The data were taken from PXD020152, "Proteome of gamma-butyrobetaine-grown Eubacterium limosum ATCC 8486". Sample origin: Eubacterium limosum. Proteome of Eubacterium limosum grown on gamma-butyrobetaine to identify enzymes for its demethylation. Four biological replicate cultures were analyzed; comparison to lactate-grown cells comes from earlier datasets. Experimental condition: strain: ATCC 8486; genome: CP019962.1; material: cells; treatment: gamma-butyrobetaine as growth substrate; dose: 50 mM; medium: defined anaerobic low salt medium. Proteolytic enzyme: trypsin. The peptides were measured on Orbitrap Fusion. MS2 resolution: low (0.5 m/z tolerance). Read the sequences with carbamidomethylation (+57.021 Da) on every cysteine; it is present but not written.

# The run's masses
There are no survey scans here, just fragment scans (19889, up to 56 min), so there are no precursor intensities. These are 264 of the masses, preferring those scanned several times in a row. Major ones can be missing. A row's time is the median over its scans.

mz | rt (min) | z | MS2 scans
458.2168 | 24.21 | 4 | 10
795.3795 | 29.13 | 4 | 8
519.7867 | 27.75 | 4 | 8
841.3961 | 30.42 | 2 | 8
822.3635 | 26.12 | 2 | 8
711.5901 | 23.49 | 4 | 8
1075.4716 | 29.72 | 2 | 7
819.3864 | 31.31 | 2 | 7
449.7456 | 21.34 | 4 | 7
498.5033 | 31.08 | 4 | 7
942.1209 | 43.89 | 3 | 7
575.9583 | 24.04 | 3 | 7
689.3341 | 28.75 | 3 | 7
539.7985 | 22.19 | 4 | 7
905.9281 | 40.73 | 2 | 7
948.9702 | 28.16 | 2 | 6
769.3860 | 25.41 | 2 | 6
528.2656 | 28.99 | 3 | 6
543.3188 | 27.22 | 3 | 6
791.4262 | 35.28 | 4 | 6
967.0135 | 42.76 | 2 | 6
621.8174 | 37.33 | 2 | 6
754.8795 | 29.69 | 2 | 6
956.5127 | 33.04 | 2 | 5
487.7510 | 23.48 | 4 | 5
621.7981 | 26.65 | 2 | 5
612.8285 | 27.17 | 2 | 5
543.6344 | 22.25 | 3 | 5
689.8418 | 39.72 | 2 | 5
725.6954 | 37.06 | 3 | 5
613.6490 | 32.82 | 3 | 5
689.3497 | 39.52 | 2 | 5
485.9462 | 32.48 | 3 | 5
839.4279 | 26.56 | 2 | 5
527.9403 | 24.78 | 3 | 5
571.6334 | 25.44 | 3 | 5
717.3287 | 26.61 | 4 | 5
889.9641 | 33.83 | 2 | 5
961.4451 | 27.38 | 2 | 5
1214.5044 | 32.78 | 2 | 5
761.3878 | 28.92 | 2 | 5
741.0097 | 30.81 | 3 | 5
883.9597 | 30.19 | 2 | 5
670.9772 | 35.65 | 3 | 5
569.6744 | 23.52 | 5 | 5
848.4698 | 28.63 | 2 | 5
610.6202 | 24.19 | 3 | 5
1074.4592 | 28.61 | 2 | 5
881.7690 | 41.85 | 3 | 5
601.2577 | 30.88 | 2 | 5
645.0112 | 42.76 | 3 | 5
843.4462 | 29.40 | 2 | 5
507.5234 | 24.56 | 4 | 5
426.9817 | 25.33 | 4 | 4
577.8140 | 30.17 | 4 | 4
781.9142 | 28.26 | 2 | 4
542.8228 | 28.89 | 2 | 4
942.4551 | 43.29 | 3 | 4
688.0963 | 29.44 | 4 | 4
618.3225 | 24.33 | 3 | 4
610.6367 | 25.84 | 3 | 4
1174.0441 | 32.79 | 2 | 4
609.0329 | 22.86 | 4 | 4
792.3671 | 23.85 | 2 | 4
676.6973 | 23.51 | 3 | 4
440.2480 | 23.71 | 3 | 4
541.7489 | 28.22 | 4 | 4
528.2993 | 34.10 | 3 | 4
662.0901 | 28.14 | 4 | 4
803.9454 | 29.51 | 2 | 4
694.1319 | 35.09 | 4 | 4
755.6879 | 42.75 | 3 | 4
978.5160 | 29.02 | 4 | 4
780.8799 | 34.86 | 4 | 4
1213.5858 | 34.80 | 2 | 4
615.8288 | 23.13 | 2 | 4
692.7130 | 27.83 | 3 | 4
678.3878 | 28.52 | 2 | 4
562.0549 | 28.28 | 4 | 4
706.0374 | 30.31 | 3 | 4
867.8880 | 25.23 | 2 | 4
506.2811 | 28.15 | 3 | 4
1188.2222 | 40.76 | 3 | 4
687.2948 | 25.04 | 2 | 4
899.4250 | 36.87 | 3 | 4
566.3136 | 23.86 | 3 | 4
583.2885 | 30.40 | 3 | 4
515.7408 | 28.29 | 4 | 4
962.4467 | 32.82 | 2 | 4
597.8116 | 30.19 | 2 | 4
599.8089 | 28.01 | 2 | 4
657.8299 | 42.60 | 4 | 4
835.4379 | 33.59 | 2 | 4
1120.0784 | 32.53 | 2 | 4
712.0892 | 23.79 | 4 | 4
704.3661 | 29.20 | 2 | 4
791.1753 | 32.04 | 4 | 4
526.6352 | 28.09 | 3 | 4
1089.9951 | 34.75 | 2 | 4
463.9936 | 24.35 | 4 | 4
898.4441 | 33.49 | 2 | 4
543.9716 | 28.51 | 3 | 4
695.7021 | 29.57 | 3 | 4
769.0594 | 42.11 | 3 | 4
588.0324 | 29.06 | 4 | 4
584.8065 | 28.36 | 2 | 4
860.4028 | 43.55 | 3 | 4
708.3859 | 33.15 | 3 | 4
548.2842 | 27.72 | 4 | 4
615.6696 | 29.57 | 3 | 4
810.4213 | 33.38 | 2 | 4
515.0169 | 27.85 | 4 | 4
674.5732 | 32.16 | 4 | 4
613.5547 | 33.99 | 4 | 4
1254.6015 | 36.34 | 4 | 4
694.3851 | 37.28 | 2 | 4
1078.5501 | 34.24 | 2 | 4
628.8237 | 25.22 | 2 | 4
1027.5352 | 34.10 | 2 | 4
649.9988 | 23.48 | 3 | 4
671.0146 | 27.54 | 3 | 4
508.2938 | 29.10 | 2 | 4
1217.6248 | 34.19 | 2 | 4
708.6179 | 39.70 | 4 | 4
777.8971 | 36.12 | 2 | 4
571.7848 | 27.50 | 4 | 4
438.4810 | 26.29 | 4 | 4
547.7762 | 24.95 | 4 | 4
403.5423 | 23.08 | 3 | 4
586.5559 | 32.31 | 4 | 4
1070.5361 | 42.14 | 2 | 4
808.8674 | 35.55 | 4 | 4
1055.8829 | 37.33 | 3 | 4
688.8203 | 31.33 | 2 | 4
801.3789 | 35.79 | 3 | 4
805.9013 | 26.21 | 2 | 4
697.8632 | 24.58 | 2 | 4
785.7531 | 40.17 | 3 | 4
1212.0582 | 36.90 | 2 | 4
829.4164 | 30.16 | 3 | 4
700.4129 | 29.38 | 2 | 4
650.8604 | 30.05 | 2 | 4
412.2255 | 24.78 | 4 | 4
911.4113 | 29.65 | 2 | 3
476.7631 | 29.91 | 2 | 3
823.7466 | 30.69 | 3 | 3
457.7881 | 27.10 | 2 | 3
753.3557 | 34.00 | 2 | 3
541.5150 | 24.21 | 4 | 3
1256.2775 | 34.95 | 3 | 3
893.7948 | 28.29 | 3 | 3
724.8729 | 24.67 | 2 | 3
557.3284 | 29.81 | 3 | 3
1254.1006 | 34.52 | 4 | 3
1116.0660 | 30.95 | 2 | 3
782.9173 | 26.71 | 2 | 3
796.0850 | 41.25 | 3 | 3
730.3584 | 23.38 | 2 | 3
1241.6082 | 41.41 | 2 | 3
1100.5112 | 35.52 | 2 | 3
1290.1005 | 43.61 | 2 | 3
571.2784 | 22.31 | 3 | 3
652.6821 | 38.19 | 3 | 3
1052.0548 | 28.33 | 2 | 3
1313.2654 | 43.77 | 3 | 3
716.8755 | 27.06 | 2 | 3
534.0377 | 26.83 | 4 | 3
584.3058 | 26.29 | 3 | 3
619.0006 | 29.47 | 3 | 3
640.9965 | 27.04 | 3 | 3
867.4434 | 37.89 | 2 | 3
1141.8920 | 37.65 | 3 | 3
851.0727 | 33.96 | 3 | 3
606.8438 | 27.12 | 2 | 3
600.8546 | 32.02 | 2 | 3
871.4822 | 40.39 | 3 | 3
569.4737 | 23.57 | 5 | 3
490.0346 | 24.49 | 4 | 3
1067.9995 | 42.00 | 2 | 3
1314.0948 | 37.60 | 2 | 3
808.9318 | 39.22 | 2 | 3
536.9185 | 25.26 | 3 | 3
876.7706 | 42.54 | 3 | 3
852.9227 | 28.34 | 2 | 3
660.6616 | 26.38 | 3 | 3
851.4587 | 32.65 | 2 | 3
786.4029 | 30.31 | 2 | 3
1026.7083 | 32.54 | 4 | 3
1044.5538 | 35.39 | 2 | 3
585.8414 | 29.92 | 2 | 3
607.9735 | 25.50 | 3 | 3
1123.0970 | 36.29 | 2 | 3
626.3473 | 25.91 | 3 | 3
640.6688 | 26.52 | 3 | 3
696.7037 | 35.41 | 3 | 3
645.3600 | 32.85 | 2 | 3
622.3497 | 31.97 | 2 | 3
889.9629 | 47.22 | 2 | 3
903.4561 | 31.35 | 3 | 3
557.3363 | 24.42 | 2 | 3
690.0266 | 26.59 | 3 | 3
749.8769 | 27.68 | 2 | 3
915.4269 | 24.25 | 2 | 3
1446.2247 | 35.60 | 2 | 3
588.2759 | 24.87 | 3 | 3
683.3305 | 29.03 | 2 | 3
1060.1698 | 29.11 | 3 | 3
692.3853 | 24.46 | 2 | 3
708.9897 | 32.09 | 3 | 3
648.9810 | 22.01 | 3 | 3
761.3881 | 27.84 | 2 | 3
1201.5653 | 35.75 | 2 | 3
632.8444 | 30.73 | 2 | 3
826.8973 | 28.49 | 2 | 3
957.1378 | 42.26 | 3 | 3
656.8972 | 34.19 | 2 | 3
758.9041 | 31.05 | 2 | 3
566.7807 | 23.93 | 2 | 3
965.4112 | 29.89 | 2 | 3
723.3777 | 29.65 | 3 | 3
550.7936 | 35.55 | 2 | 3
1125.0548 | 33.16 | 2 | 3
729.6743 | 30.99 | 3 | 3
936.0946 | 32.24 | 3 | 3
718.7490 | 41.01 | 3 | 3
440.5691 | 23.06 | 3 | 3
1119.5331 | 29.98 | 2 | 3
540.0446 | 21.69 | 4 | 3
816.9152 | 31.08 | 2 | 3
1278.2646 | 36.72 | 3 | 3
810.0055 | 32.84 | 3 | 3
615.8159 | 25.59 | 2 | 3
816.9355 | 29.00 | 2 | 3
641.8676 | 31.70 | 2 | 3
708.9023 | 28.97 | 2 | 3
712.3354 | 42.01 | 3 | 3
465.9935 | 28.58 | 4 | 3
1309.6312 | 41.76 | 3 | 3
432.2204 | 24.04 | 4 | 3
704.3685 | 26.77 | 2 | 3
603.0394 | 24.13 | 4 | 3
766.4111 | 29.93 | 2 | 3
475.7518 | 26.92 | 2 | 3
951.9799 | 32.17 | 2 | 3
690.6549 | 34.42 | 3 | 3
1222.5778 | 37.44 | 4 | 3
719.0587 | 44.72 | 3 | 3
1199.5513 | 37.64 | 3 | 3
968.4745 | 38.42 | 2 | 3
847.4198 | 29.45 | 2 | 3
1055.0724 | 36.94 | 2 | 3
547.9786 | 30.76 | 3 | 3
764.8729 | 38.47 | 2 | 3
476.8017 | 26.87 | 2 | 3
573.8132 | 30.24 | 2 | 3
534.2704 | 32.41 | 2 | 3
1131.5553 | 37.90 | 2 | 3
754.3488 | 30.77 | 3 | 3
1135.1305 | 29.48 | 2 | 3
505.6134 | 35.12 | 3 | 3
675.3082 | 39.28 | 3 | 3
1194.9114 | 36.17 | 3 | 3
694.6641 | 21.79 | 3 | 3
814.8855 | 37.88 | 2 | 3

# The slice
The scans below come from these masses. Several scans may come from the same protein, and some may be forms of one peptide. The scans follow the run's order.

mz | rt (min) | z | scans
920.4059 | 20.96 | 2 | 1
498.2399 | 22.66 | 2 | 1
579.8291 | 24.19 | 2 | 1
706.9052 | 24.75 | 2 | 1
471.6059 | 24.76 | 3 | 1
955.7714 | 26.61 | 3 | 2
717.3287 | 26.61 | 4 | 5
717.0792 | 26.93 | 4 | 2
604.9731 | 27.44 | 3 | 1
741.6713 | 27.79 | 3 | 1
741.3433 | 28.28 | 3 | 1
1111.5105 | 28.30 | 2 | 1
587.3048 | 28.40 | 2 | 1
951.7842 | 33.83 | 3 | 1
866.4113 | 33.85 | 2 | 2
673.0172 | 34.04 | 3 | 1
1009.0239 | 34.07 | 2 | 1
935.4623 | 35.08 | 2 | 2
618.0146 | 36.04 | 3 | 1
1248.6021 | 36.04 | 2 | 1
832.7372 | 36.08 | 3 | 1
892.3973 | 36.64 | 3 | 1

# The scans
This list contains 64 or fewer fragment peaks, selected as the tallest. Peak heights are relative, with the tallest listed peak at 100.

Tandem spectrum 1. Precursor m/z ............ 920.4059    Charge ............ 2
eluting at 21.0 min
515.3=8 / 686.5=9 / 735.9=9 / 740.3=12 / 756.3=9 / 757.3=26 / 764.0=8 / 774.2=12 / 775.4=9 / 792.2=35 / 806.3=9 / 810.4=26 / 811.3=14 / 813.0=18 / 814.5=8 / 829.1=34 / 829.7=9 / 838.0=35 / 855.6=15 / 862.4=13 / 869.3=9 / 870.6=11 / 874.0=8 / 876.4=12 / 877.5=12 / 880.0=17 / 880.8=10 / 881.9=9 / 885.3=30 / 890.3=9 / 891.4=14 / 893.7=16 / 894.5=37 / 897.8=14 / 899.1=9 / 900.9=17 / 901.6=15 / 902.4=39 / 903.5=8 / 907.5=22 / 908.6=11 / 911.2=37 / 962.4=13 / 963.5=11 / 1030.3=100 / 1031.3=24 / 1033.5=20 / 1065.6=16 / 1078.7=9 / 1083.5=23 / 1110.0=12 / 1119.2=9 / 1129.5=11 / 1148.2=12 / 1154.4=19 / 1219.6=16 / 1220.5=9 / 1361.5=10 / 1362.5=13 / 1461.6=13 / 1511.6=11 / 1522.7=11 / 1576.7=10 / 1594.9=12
Assignment: SYQTSGSVCIAGNWYF - 0.99
Source protein: G5 domain-containing protein (B2M23_04100, A0AAC9QSG2)
Fragment annotation: y8 1030.3, p-H2O^2 911.2, b8-H2O 792.2, y6 757.3, b8 810.4, y8 13C 1031.3, b10 1083.5, b11 1154.4, b8 13C 811.3, y13 1461.6, y6-NH3 740.3, b14 1511.6, y9 1129.5, y3 515.3

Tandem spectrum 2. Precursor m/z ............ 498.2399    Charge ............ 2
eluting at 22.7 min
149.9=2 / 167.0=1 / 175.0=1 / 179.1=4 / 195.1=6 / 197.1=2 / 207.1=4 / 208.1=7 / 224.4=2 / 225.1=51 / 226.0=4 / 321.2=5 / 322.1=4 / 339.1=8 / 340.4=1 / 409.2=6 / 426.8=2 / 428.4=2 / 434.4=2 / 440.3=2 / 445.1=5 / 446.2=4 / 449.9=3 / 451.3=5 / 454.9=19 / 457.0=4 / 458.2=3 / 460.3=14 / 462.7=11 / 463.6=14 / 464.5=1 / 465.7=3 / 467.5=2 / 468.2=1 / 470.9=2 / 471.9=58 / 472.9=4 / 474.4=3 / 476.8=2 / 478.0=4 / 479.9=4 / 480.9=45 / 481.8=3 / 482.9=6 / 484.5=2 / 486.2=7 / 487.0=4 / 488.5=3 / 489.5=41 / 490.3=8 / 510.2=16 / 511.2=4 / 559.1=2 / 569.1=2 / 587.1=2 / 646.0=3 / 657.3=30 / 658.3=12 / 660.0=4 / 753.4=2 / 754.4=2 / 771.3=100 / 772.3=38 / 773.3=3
Assignment: SHNFTSFR - 0.99
Source protein: G5 domain-containing protein (B2M23_04100, A0AAC9QSG2)
Fragment annotation: y6 771.3, b2 225.1, p-H2O^2 489.5, y6 13C 772.3, y5 657.3, y7^2 454.9, y4 510.2, y5 13C 658.3, b3 339.1, b4 486.2, y3 409.2, b3-H2O 321.2, b2-H2O 207.1, y4 13C 511.2, b5 587.1, y6-NH3 754.4, a2 197.1

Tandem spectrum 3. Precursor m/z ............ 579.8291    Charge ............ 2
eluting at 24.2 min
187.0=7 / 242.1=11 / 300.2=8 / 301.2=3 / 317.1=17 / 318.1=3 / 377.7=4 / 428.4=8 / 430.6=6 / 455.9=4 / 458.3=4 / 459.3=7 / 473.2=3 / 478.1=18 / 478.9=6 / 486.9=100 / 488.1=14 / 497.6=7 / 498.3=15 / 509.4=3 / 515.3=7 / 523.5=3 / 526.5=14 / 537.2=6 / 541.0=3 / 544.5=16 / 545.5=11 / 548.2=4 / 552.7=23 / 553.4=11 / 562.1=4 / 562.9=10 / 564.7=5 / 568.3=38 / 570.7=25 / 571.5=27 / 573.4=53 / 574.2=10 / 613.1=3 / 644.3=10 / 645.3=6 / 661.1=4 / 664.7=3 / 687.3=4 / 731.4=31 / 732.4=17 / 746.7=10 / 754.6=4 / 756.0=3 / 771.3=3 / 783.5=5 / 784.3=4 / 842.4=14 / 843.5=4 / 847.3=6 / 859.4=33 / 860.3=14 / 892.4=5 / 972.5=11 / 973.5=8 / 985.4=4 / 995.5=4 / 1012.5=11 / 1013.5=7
Assignment: SVIQSANAAGIK - 0.99
Source protein: fructose-bisphosphate aldolase (PTZ04_04910, A0ABT5UKZ8)
Fragment annotation: y10^2 486.9, y6 573.4, b6-H2O 568.3, y9 859.4, y8 731.4, p-H2O^2 570.7, y3 317.1, y8 13C 732.4, b5-NH3 498.3, b9 842.4, y9 13C 860.3, y10 972.5, y2-H2O 242.1, b11 1012.5, y7 644.3, b4 428.4, y10 13C 973.5, b5 515.3, y5 459.3, b11 13C 1013.5, b2 187.0, b9 13C 843.5, b11-NH3 995.5, b8 771.3

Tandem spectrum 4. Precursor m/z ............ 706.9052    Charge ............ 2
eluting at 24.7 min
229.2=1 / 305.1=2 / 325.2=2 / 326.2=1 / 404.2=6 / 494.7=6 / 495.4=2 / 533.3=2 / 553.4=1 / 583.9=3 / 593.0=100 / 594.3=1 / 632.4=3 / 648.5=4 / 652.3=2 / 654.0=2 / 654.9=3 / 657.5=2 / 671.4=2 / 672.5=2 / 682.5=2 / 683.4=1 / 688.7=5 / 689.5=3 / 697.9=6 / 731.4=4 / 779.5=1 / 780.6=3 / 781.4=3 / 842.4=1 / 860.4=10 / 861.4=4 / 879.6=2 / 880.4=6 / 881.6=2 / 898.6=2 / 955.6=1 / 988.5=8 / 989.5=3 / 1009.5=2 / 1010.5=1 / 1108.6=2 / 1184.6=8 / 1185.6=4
Assignment: VEPVKEVVEVGTK - 0.99
Source protein: G5 domain-containing protein (B2M23_04100, A0AAC9QSG2)
Fragment annotation: y11^2 593.0, y8 860.4, y11 1184.6, y9 988.5, y9^2 494.7, y4 404.2, b8 880.4, p-H2O^2 697.9, y11 13C 1185.6, y8 13C 861.4, y7 731.4, b7 781.4, y9 13C 989.5, y6 632.4, y5 533.3, y12^2 657.5, b10 1108.6, b9 1009.5, y3 305.1, b9 13C 1010.5, y8-H2O 842.4

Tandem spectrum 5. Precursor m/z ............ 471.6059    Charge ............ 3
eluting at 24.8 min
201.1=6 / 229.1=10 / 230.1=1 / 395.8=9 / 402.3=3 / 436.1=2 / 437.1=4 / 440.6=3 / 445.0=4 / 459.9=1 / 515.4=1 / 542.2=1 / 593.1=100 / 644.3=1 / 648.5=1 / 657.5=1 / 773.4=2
Assignment: VEPVKEVVEVGTK - 0.90
Source protein: G5 domain-containing protein (B2M23_04100, A0AAC9QSG2)
Fragment annotation: y11^2 593.1, b2 229.1, y11^3 395.8, a2 201.1, b8^2 440.6

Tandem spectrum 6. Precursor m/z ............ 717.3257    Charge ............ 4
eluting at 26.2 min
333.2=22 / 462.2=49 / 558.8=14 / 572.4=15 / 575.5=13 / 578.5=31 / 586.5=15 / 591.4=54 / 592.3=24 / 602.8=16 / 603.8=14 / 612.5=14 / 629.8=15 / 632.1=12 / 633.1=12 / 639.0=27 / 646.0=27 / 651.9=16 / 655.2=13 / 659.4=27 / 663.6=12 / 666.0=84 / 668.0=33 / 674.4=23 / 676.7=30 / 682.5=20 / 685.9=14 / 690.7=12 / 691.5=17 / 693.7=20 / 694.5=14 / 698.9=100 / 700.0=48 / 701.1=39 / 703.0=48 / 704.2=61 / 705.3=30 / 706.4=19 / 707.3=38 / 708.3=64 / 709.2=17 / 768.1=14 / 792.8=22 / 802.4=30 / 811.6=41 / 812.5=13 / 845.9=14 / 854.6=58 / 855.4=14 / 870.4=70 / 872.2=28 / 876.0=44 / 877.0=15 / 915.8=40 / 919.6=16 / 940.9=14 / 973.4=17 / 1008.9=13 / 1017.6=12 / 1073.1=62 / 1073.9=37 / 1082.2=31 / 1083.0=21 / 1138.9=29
Assignment: EEAGEKDIPFESEEKEN[+0.9840]AELEEGTR - 0.90
Source protein: G5 domain-containing protein (B2M23_04100, A0AAC9QSG2)
Fragment annotation: y6 704.2, y5 591.4, y4 462.2, y15^2 876.0, y14^2 811.6, b19^2 1082.2, b21^3 or y14-H2O^2 802.4, y6 13C 705.3, b20^2 1138.9, b8 872.2, y11^2 639.0, y5 13C 592.3, y3 333.2, y13^2 768.1, b10^2 558.8, b17^3 655.2, b18^2 1017.6

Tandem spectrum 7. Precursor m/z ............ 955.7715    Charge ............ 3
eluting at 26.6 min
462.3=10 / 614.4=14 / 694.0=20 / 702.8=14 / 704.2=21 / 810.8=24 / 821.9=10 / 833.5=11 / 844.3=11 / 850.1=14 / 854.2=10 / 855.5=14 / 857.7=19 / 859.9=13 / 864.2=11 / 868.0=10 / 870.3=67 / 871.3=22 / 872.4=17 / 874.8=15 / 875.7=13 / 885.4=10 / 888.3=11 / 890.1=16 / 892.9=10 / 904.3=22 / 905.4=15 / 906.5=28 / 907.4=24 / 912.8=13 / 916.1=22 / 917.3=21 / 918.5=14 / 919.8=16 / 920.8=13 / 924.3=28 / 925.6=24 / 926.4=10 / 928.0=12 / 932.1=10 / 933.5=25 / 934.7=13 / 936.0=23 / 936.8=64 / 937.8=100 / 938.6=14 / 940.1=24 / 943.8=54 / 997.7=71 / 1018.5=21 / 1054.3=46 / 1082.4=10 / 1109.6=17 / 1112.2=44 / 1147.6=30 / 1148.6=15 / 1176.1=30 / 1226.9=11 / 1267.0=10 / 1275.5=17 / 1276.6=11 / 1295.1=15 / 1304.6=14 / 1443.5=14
Assignment: EEAGEKDIPFESEEKENAELEEGTR - 0.99
Source protein: G5 domain-containing protein (B2M23_04100, A0AAC9QSG2)
Fragment annotation: y17^2 997.7, y18^2 1054.3, y10 1147.6, b16^2 924.3, y14^2 810.8, y8 904.3, y9 1018.5, y6 704.2, y11 1275.5, y8 13C 905.4, y10 13C 1148.6, y12^2 702.8, b15^2 859.9, y11 13C 1276.6, y7 833.5, b22^2 1267.0, y4 462.3

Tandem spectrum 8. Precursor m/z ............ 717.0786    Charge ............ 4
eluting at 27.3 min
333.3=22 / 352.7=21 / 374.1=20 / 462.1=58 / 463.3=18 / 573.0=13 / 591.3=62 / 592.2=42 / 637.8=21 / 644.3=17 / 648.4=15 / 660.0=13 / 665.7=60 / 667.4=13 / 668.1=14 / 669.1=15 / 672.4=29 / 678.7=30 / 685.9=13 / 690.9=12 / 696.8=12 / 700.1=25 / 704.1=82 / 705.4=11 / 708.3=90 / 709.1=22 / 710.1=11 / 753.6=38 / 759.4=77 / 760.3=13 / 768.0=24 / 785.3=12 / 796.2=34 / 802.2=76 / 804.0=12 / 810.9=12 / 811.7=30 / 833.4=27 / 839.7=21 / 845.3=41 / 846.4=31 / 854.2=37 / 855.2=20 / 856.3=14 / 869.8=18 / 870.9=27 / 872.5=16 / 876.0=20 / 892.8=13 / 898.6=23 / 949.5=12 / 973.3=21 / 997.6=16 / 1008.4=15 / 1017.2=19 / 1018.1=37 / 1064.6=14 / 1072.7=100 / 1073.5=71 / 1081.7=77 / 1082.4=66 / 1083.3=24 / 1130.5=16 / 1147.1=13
Same neutral mass as scan 7, in a different charge state. Recurring here: scan 7's y4, y6, y7, y14^2 and y17^2.
Assignment: EEAGEKDIPFESEEKENAELEEGTR - 0.99
Source protein: G5 domain-containing protein (B2M23_04100, A0AAC9QSG2)
Fragment annotation: y6 704.1, b7 759.4, b19^2 1081.7, y5 591.3, y4 462.1, b22^3 845.3, b14^2 796.2, y7 833.4, y3 333.3, y6^2 352.7, b18^2 1017.2, y4 13C 463.3, b6 644.3, y10-NH3 1130.5, b8 872.5, y17^2 997.6, b7 13C 760.3, y14^2 810.9

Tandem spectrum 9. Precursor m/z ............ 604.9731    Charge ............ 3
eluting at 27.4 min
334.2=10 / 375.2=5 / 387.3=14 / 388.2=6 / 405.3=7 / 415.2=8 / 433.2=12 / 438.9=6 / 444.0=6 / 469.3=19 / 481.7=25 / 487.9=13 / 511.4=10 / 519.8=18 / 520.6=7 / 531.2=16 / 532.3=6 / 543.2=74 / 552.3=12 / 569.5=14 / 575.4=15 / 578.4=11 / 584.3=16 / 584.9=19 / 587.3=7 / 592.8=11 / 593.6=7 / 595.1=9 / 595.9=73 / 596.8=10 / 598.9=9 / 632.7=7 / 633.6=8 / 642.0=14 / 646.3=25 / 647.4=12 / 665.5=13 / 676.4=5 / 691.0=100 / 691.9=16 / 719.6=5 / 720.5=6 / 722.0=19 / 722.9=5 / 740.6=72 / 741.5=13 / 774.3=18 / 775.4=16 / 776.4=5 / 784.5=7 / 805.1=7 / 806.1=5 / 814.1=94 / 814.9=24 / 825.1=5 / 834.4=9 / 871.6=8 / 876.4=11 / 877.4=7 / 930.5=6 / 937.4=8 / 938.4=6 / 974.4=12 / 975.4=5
Assignment: ADFVDKVTYQDGVEVK - 0.99
Source protein: G5 domain-containing protein (B2M23_04100, A0AAC9QSG2)
Fragment annotation: y12^2 691.0, y14^2 814.1, y14^3 543.2, y13^2 740.6, y6 646.3, y8^2 469.3, y7 774.3, y9^2 519.8, y5 531.2, b10^2 584.3, b10-H2O^2 or y15-H2O^3 575.4, y10^2 569.5, b11^2 642.0, b4 433.2, y6 13C 647.4, b8 876.4, b3 334.2, p-H2O^3 598.9, b4-H2O 415.2, y8 937.4, y15^2 871.6, b14^2 784.5, b8 13C 877.4, y5 13C 532.3, y8 13C 938.4, b8^2 438.9, y3 375.2, b6 676.4

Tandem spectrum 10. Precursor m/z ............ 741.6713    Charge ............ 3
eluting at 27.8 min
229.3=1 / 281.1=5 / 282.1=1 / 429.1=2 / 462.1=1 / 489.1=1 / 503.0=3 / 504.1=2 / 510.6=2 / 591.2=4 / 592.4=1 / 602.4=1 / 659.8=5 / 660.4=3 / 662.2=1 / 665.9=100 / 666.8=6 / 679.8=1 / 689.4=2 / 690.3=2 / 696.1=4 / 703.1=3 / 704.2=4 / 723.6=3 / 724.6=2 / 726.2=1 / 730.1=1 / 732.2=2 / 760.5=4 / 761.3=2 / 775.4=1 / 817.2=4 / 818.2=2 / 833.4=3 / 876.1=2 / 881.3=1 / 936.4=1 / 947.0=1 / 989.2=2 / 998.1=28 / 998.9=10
Relative to scan 6, this peptide measures about 643.28 Da lighter. The peaks in common include that scan's y5, y6 and y15^2. Shifted by that mass, divided by the ion's charge: that scan's b19^2 to 760.5 (b13^2 here), b20^2 to 817.2 (b14^2 here).
Assignment: DIPFESEEKEN[+0.9840]AELEEGTR - 0.90
Source protein: G5 domain-containing protein (B2M23_04100, A0AAC9QSG2)
Fragment annotation: y17^3 665.9, y17^2 998.1, b13^2 760.5, b14^2 817.2, y5 591.2, y6 704.2, b11^2 660.4, y7 833.4, y15^2 876.1, y9^2 510.6, y5 13C 592.4

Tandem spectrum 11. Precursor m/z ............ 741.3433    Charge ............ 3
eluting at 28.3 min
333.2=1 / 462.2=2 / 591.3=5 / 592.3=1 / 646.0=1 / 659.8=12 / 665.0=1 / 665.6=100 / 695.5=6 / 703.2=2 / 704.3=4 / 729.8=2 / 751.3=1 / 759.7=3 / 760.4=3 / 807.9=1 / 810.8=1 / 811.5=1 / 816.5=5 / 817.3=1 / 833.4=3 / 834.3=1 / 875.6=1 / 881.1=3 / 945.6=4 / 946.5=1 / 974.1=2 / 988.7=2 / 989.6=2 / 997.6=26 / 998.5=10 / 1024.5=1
Against scan 10, this peptide measures about 0.98 Da lighter. The peaks in common include scan 10's y5, y6, y7, y17^2 and y17^3.
Assignment: DIPFESEEKENAELEEGTR - 0.99
Source protein: G5 domain-containing protein (B2M23_04100, A0AAC9QSG2)
Fragment annotation: y17^3 665.6, y17^2 997.6, b11^2 659.8, b12^2 695.5, y5 591.3, y6 704.3, b16^2 945.6, b15^2 881.1, y7 833.4, b13^2 759.7, y4 462.2, y7 13C 834.3, y5 13C 592.3

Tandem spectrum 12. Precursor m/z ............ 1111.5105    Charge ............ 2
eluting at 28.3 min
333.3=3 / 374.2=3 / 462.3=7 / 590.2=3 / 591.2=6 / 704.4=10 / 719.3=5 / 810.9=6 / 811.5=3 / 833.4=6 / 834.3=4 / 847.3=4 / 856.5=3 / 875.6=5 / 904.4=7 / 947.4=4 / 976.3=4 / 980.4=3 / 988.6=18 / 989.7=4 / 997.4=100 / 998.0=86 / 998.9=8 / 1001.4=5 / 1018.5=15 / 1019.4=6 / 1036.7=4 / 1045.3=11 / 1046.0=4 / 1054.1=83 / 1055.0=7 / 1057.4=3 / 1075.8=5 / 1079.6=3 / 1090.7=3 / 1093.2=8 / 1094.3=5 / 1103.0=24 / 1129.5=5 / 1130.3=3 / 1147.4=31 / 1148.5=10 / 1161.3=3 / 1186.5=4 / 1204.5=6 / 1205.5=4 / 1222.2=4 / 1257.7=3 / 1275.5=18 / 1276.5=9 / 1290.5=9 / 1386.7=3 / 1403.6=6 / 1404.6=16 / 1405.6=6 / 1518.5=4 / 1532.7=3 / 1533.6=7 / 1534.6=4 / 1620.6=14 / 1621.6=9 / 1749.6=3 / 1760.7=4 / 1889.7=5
Same neutral mass as scan 11, at another charge and at about the same time. Recurring here: that scan's y4, y5, y6, y7 and y17^2.
Assignment: DIPFESEEKENAELEEGTR - 0.99
Source protein: G5 domain-containing protein (B2M23_04100, A0AAC9QSG2)
Fragment annotation: y17^2 997.4, y18^2 1054.1, y10 1147.4, y11 1275.5, y17-H2O^2 988.6, y12 1404.6, y9 1018.5, y14 1620.6, y18-H2O^2 or y18-NH3^2 1045.3, y10 13C 1148.5, y6 704.4, y14 13C 1621.6, a11 1290.5, y11 13C 1276.5, y8 904.4, y4 462.3, y13 1533.6, y12 13C 1405.6, y9 13C 1019.4, y5 591.2, y7 833.4, y14^2 810.9, b10 1204.5, y15^2 875.6, y9-NH3 1001.4, y10-H2O 1129.5, b16 1889.7, b10 13C 1205.5, y13 13C 1534.6, b8 947.4, b15 1760.7, b10-H2O 1186.5, b13 1518.5, b9-H2O 1057.4, y3 333.3, y15 1749.6, y12-H2O 1386.7

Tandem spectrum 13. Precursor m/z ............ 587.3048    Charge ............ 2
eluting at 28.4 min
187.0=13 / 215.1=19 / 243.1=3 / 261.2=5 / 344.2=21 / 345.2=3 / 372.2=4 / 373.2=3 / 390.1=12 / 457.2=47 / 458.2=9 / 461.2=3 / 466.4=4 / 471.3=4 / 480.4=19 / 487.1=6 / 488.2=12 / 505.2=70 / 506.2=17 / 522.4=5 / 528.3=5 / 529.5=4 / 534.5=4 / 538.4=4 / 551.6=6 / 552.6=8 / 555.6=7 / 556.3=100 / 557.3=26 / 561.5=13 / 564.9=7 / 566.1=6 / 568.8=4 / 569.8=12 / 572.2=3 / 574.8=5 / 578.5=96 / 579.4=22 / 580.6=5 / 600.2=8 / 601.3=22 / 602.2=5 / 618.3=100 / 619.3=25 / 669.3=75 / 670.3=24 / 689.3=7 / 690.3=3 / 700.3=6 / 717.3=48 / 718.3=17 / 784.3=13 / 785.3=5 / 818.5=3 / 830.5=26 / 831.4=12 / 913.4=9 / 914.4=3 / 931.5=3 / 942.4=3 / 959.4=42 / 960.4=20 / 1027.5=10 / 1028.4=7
Assignment: DVELVLDENK - 0.99
Source protein: G5 domain-containing protein (B2M23_04100, A0AAC9QSG2)
Fragment annotation: y5 618.3, b5 556.3, p-H2O^2 578.5, b6 669.3, y4 505.2, y6 717.3, b4 457.2, y8 959.4, b5 13C 557.3, y7 830.5, y5 13C 619.3, b6 13C 670.3, y5-NH3 601.3, b3 344.2, y8 13C 960.4, y8^2 480.4, b2 215.1, y6 13C 718.3, y4 13C 506.2, a2 187.0, b7 784.3, y4-NH3 488.2, y3 390.1, y7 13C 831.4, b9 1027.5, b4 13C 458.2, b8 913.4, y5-H2O 600.2, b9 13C 1028.4, y4-H2O 487.1, y6-NH3 700.3, b7 13C 785.3, a5 528.3, y5-NH3 13C 602.2, y2 261.2, b5-H2O 538.4, y3-H2O 372.2, y8-NH3 942.4, y2-H2O 243.1, b8 13C 914.4

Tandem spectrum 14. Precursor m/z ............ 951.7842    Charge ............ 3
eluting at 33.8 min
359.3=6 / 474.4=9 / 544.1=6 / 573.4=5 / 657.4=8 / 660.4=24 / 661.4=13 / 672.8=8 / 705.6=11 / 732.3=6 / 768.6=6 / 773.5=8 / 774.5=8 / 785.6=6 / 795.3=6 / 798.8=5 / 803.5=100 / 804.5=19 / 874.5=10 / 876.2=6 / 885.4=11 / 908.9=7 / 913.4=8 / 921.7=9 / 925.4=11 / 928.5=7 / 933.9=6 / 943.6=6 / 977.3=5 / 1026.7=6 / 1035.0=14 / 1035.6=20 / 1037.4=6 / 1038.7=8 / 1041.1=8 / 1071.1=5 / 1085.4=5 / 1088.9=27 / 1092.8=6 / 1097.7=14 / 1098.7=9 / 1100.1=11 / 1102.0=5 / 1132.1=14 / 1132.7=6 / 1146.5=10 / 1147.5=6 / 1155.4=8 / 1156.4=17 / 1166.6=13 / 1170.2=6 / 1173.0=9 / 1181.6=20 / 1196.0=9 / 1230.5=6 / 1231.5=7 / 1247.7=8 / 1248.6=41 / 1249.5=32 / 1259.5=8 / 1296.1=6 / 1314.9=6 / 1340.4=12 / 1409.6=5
Assignment: SVEEVLQDQGYPVNEEYTISVDPDK - 0.99
Source protein: G5 domain-containing protein (B2M23_04100, A0AAC9QSG2)
Fragment annotation: y14^2 803.5, b11 1248.6, b11 13C 1249.5, y6 660.4, b21-H2O^2 1181.6, b19^2 1097.7, b20-H2O^2 1132.1, y18^2 1035.0, y10 1166.6, y6 13C 661.4, y15^2 885.4, y12^2 705.6, y8 874.5, y4 474.4, y20^2 1155.4, y7 773.5, b6 657.4, y16^2 913.4, b18^2 1041.1, b11-NH3 1231.5, b16^2 908.9, b5 544.1, b7 785.6, y9 1037.4, b11-H2O 1230.5, y3 359.3, y5 573.4, b10 1085.4, y12 1409.6

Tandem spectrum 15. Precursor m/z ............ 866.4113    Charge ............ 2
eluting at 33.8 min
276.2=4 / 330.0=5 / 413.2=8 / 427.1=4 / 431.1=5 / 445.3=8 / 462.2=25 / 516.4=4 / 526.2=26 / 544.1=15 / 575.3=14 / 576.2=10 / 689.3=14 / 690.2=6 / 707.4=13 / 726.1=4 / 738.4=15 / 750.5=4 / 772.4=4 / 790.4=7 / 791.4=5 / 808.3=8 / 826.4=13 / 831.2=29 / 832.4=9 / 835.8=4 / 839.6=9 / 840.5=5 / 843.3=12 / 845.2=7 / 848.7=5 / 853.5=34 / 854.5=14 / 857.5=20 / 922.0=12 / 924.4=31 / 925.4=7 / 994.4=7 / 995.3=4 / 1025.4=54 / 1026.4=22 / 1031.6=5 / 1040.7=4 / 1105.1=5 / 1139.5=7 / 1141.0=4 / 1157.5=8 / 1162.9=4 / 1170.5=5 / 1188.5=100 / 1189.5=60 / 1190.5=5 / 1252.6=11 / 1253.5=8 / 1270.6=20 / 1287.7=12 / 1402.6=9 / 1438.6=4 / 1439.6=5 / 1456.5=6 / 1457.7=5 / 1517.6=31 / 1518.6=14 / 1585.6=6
Assignment: TIDDVYTADYLWEK - 0.99
Source protein: fructose-bisphosphate aldolase (PTZ04_04910, A0ABT5UKZ8)
Fragment annotation: y9 1188.5, y9 13C 1189.5, y8 1025.4, y6 853.5, y7 924.4, y12 1517.6, b5-H2O 526.2, y3 462.2, y8 13C 1026.4, p-H2O^2 857.5, b11 1270.6, b5 544.1, y5 738.4, b6-H2O 689.3, y6 13C 854.5, y12 13C 1518.6, y4 575.3, b6 707.4, y10 1287.7, b11-H2O 1252.6, y11 1402.6, b11-H2O 13C 1253.5, b10 1157.5, b7 808.3, b10-H2O 1139.5, b9 994.4, b7-H2O 790.4, y7 13C 925.4, b13 1585.6, b6-H2O 13C 690.2, b12 1456.5, b3 330.0, b12-NH3 1439.6, b12 13C 1457.7, y9-H2O 1170.5, y12-H2O^2 750.5, y2 276.2, b4-H2O 427.1, a5 516.4, b12-H2O 1438.6, b9 13C 995.3

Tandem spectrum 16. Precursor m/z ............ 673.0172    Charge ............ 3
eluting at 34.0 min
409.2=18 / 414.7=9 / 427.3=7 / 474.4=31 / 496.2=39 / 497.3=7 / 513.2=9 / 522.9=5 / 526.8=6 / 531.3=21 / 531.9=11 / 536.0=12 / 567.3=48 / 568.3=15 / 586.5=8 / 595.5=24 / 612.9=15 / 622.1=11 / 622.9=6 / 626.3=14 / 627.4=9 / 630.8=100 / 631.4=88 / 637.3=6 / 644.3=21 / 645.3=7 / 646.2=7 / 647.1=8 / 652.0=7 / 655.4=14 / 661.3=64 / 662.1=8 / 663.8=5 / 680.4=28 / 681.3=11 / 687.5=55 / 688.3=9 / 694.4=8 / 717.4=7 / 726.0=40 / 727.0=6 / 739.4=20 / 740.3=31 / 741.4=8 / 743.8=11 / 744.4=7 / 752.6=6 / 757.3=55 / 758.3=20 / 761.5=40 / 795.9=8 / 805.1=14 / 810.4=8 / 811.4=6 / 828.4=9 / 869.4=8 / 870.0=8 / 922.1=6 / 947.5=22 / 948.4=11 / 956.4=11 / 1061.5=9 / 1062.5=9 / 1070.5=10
Assignment: EESNALLAQNPGLIASFSR - 0.99
Source protein: fructose-bisphosphate aldolase (PTZ04_04910, A0ABT5UKZ8)
Fragment annotation: y12^2 630.8, y13^2 687.5, b7 757.3, y5 567.3, b14^2 726.0, b15^2 761.5, y4 496.2, b7-NH3 740.3, y9^2 474.4, y6 680.4, y11^2 595.5, y9 947.5, b5 or y10^2 531.3, b6 644.3, b7-H2O 739.4, b7 13C 758.3, y3 409.2, y5 13C 568.3, b12^2 612.9, b16^2 805.1, b6-H2O 626.3, b10^2 536.0, y9 13C 948.4, y6 13C 681.3, b9 956.4, y14^2 743.8, b10 1070.5, b8 828.4, y10 1061.5, b5-H2O 513.2, b7-NH3 13C 741.4, b16-H2O^2 795.9, b8-H2O 810.4, y4 13C 497.3, b6 13C 645.3, b18^2 922.1, b10-H2O^2 526.8

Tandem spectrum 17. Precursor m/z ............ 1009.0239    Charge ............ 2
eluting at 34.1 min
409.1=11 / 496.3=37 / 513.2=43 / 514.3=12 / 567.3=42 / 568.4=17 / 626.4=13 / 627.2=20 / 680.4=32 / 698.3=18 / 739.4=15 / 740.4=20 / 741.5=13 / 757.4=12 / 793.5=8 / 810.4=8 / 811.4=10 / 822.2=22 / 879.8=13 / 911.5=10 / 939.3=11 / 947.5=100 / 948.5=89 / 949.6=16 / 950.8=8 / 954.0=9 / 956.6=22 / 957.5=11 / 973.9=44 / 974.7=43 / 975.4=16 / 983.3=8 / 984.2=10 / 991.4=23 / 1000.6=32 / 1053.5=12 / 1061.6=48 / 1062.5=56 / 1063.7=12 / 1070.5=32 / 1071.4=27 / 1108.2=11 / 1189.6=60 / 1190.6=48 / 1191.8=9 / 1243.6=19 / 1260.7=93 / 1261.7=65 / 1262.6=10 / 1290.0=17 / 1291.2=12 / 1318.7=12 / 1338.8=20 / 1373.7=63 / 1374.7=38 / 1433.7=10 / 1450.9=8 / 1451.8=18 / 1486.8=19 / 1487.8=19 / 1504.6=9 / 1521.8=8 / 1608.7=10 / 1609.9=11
Same neutral mass as scan 16, in a different charge state and at about the same time. Recurring here: that scan's b9, b10, y3, y4, y5, y6, y9 and y10.
Assignment: EESNALLAQNPGLIASFSR - 0.99
Source protein: fructose-bisphosphate aldolase (PTZ04_04910, A0ABT5UKZ8)
Fragment annotation: y9 947.5, y12 1260.7, y12 13C 1261.7, y13 1373.7, y11 1189.6, y11 13C 1190.6, y10 1061.6, b5-H2O 513.2, y5 567.3, y13 13C 1374.7, y4 496.3, b10 1070.5, y6 680.4, b10 13C 1071.4, b9 956.6, b7-NH3 740.4, b6-NH3 627.2, y14 13C 1487.8, y14 1486.8, y5 13C 568.4, b7-H2O 739.4, b6-H2O 626.4, b5-H2O 13C 514.3, b7 757.4, b10-NH3 1053.5, y3 409.1, b9 13C 957.5, b16 13C 1609.9, b8-NH3 811.4, b16 1608.7, b14-NH3 1433.7, b14 1450.9, b8-H2O 810.4, b15 1521.8, y7 793.5

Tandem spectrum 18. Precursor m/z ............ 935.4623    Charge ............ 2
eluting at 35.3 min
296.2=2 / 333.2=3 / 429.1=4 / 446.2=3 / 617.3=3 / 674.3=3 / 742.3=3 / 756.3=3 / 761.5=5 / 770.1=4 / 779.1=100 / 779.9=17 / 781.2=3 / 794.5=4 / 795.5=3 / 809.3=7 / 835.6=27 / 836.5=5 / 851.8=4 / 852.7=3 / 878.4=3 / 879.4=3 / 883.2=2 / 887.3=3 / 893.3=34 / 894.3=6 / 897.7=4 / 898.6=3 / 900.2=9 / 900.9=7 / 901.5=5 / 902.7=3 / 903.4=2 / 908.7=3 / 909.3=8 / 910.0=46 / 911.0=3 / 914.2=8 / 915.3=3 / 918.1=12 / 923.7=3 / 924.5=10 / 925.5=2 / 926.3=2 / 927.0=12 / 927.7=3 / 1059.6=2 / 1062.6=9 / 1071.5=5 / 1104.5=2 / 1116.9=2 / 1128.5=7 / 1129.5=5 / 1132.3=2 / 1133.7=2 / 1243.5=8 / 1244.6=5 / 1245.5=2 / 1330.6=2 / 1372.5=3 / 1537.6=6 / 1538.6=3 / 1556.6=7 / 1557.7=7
Assignment: LSLPSEN[+0.9840]GFYSDIIADK - 0.99
Source protein: fructose-bisphosphate aldolase (PTZ04_04910, A0ABT5UKZ8)
Fragment annotation: y14^2 779.1, y15^2 835.6, y8 924.5, y11 1243.5, y14 1556.6, y10 1128.5, y14 13C 1557.7, b14 1537.6, y9 1071.5, y10 13C 1129.5, y11 13C 1244.6, y7 761.5, y4-NH3 429.1, b7 742.3, y6 674.3, b8-H2O 781.2, y4 446.2, y3 333.2, y12 1372.5, y8 13C 925.5, b3-H2O 296.2

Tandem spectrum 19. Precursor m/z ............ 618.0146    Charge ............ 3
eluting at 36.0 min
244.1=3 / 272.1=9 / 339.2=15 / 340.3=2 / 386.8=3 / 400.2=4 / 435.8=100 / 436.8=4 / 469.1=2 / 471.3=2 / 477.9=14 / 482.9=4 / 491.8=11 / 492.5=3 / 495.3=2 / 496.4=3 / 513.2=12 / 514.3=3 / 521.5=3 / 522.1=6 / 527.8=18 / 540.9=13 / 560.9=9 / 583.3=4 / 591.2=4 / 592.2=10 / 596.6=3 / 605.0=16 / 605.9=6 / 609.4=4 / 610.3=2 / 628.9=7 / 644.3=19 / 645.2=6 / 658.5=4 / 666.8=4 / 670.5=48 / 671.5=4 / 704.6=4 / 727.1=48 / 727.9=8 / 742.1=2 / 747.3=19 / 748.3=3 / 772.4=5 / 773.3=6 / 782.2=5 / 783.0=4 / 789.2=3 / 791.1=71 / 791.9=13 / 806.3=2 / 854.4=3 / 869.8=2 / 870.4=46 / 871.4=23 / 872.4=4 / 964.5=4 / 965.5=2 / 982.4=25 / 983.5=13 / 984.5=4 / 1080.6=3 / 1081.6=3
Assignment: DGVQLMKPIPDLDGLLK - 0.99
Source protein: fructose-bisphosphate aldolase (PTZ04_04910, A0ABT5UKZ8)
Fragment annotation: y8^2 435.8, y14^2 791.1, y12^2 670.5, y13^2 727.1, y8 870.4, b9 982.4, y8 13C 871.4, b6 644.3, y14^3 527.8, y11^2 605.0, y10^2 540.9, b5 513.2, b9^2 491.8, b3 272.1, y15^3 560.9, b6 13C 645.2, y7 773.3, b7 772.4, y6 658.5, b4 400.2, b9-H2O 964.5, a3 244.1, b5 13C 514.3, y10 1080.6, b5-H2O 495.3

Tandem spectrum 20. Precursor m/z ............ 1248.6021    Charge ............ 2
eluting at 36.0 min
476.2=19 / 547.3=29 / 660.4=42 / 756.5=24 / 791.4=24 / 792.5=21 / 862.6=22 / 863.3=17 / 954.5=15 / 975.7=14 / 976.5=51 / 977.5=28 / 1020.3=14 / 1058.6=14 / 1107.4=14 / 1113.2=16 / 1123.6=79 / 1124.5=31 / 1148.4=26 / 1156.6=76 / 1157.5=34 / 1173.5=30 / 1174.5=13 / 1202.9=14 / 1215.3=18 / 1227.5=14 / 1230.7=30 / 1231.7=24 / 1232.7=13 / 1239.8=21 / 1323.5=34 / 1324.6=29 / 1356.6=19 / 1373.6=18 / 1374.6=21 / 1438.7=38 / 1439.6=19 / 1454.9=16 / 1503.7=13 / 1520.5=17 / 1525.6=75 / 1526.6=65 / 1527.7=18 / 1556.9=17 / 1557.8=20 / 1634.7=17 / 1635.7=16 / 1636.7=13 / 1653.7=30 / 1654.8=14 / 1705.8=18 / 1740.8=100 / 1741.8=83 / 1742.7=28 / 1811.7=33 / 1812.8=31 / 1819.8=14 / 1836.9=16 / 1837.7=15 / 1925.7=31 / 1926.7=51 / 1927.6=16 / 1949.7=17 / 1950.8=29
Assignment: ALSEGLNASQSDAEFNAMLAESIK - 0.99
Source protein: fructose-bisphosphate aldolase (PTZ04_04910, A0ABT5UKZ8)
Fragment annotation: y16 1740.8, y16 13C 1741.8, y10 1123.6, y22^2 1156.6, y14 1525.6, y14 13C 1526.6, y9 976.5, y6 660.4, y13 1438.7, y12 1323.5, y17 1811.7, y17 13C 1812.8, y10 13C 1124.5, y18 1925.7, b12 1173.5, y15 1653.7, y5 547.3, y12 13C 1324.6, y9 13C 977.5, y7 791.4, b8 756.5, y8 862.6, p-H2O^2 1239.8, y13 13C 1439.6, y4 476.2, b14-NH3 1356.6, b14 1373.6, b17 1705.8, b16 1634.7, b18 1836.9, b16 13C 1635.7, y21^2 1113.2, b18 13C 1837.7, b10-NH3 or y18-H2O^2 954.5, b11 1058.6, b13-NH3 1227.5, b18-NH3 1819.8, y15 13C 1654.8, b15-NH3 1503.7, b12 13C 1174.5

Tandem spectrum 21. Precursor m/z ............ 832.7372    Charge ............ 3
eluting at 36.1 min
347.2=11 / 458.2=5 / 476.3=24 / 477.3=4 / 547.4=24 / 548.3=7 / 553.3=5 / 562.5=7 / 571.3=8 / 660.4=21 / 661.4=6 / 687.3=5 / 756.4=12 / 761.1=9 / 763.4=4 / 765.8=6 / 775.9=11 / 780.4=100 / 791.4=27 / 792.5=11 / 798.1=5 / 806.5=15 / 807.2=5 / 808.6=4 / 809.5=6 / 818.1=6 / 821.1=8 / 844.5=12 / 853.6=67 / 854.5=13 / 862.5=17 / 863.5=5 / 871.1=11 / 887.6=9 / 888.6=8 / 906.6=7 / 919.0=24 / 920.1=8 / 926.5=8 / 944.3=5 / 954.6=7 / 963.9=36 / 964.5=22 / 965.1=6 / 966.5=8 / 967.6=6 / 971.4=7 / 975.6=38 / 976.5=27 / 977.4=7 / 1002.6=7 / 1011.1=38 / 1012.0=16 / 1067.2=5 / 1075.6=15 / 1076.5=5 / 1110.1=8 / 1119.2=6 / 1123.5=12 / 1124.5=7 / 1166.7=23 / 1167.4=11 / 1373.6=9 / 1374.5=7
Same neutral mass as scan 20, in a different charge state and at about the same time. The peaks in common include that scan's b8, b14, y4, y5, y6, y7, y8 and y10.
Assignment: ALSEGLNASQSDAEFNAMLAESIK - 0.99
Source protein: fructose-bisphosphate aldolase (PTZ04_04910, A0ABT5UKZ8)
Fragment annotation: b17^2 853.6, b19^2 975.6, b20^2 1011.1, y18^2 963.9, y7 791.4, y4 476.3, y5 547.4, b18^2 919.0, b23-H2O^2 1166.7, y6 660.4, y8 862.5, b21^2 1075.6, b8 756.4, y10 1123.5, b17-H2O^2 or y8-H2O 844.5, y16^2 871.1, y3 347.2, y7 13C 792.5, b14 1373.6, b15^2 761.1, b6 571.3, b19-H2O^2 966.5, b22-H2O^2 1110.1, y17^2 906.6, b14 13C 1374.5, y10^2 562.5, y5 13C 548.3, y10 13C 1124.5, b10 971.4, b22^2 1119.2, y6 13C 661.4, b16^2 818.1, y8 13C 863.5, b6-H2O 553.3, b5 458.2, b14^2 687.3, y14^2 763.4, y4 13C 477.3

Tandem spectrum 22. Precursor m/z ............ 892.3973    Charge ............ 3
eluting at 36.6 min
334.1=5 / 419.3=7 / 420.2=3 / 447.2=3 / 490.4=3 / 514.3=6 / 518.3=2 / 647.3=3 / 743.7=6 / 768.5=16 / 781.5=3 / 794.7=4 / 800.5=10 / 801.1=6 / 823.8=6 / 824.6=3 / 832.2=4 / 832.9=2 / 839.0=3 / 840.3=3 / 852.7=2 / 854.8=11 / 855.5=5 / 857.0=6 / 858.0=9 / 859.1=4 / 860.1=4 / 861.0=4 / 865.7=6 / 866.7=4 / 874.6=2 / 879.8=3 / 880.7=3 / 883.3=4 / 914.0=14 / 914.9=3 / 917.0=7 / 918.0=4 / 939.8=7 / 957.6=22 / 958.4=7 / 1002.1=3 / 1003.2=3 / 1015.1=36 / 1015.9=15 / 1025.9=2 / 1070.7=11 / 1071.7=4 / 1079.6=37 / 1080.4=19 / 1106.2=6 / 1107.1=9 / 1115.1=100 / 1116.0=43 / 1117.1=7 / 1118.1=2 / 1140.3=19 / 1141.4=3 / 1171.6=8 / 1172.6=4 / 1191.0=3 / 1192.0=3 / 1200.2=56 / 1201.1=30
Assignment: LYGIAEDSYQGDDEMFDLVHAMR - 0.90
Source protein: fructose-bisphosphate aldolase (PTZ04_04910, A0ABT5UKZ8)
Fragment annotation: y19^2 1115.1, y21^2 1200.2, y18^2 1079.6, y17^2 1015.1, y16^2 957.6, y13^2 768.5, y15^2 914.0, y22^3 854.8, y18-H2O^2 1070.7, y21^3 800.5, y20^2 1171.6, y4 514.3, b3 334.1, b4 447.2, b6 647.3, b5 518.3

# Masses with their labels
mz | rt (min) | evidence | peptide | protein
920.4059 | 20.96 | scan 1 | SYQTSGSVCIAGNWYF | G5 domain-containing protein (A0AAC9QSG2)
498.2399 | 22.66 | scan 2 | SHNFTSFR | G5 domain-containing protein (A0AAC9QSG2)
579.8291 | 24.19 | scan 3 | SVIQSANAAGIK | fructose-bisphosphate aldolase (A0ABT5UKZ8)
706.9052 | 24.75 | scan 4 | VEPVKEVVEVGTK | G5 domain-containing protein (A0AAC9QSG2)
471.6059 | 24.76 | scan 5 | VEPVKEVVEVGTK | G5 domain-containing protein (A0AAC9QSG2)
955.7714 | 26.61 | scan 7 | EEAGEKDIPFESEEKENAELEEGTR | G5 domain-containing protein (A0AAC9QSG2)
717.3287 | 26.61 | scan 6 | EEAGEKDIPFESEEKEN[+0.9840]AELEEGTR | G5 domain-containing protein (A0AAC9QSG2)
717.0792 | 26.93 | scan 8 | EEAGEKDIPFESEEKENAELEEGTR | G5 domain-containing protein (A0AAC9QSG2)
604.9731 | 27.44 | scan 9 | ADFVDKVTYQDGVEVK | G5 domain-containing protein (A0AAC9QSG2)
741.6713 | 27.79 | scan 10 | DIPFESEEKEN[+0.9840]AELEEGTR | G5 domain-containing protein (A0AAC9QSG2)
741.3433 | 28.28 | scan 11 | DIPFESEEKENAELEEGTR | G5 domain-containing protein (A0AAC9QSG2)
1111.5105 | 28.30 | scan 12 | DIPFESEEKENAELEEGTR | G5 domain-containing protein (A0AAC9QSG2)
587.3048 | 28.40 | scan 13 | DVELVLDENK | G5 domain-containing protein (A0AAC9QSG2)
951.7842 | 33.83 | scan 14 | SVEEVLQDQGYPVNEEYTISVDPDK | G5 domain-containing protein (A0AAC9QSG2)
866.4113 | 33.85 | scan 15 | TIDDVYTADYLWEK | fructose-bisphosphate aldolase (A0ABT5UKZ8)
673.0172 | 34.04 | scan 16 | EESNALLAQNPGLIASFSR | fructose-bisphosphate aldolase (A0ABT5UKZ8)
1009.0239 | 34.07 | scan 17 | EESNALLAQNPGLIASFSR | fructose-bisphosphate aldolase (A0ABT5UKZ8)
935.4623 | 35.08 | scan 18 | LSLPSEN[+0.9840]GFYSDIIADK | fructose-bisphosphate aldolase (A0ABT5UKZ8)
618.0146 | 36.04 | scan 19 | DGVQLMKPIPDLDGLLK | fructose-bisphosphate aldolase (A0ABT5UKZ8)
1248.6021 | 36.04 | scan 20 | ALSEGLNASQSDAEFNAMLAESIK | fructose-bisphosphate aldolase (A0ABT5UKZ8)
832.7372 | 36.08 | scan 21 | ALSEGLNASQSDAEFNAMLAESIK | fructose-bisphosphate aldolase (A0ABT5UKZ8)
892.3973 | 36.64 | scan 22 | LYGIAEDSYQGDDEMFDLVHAMR | fructose-bisphosphate aldolase (A0ABT5UKZ8)

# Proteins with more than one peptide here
- Scans 1, 2, 4, 5, 6, 7, 8, 9, 10, 11, 12, 13 and 14: 8 peptides of G5 domain-containing protein (B2M23_04100, A0AAC9QSG2). These scans cover residues 42-51, 70-94, 169-193, 204-219, 229-241 and 347-370 of its 370 residues.
- Scans 3, 15, 16, 17, 18, 19, 20, 21 and 22: 7 peptides of fructose-bisphosphate aldolase (PTZ04_04910, A0ABT5UKZ8). These scans cover residues 32-54, 81-94, 112-128, 142-153, 214-230 and 245-287 of its 295 residues.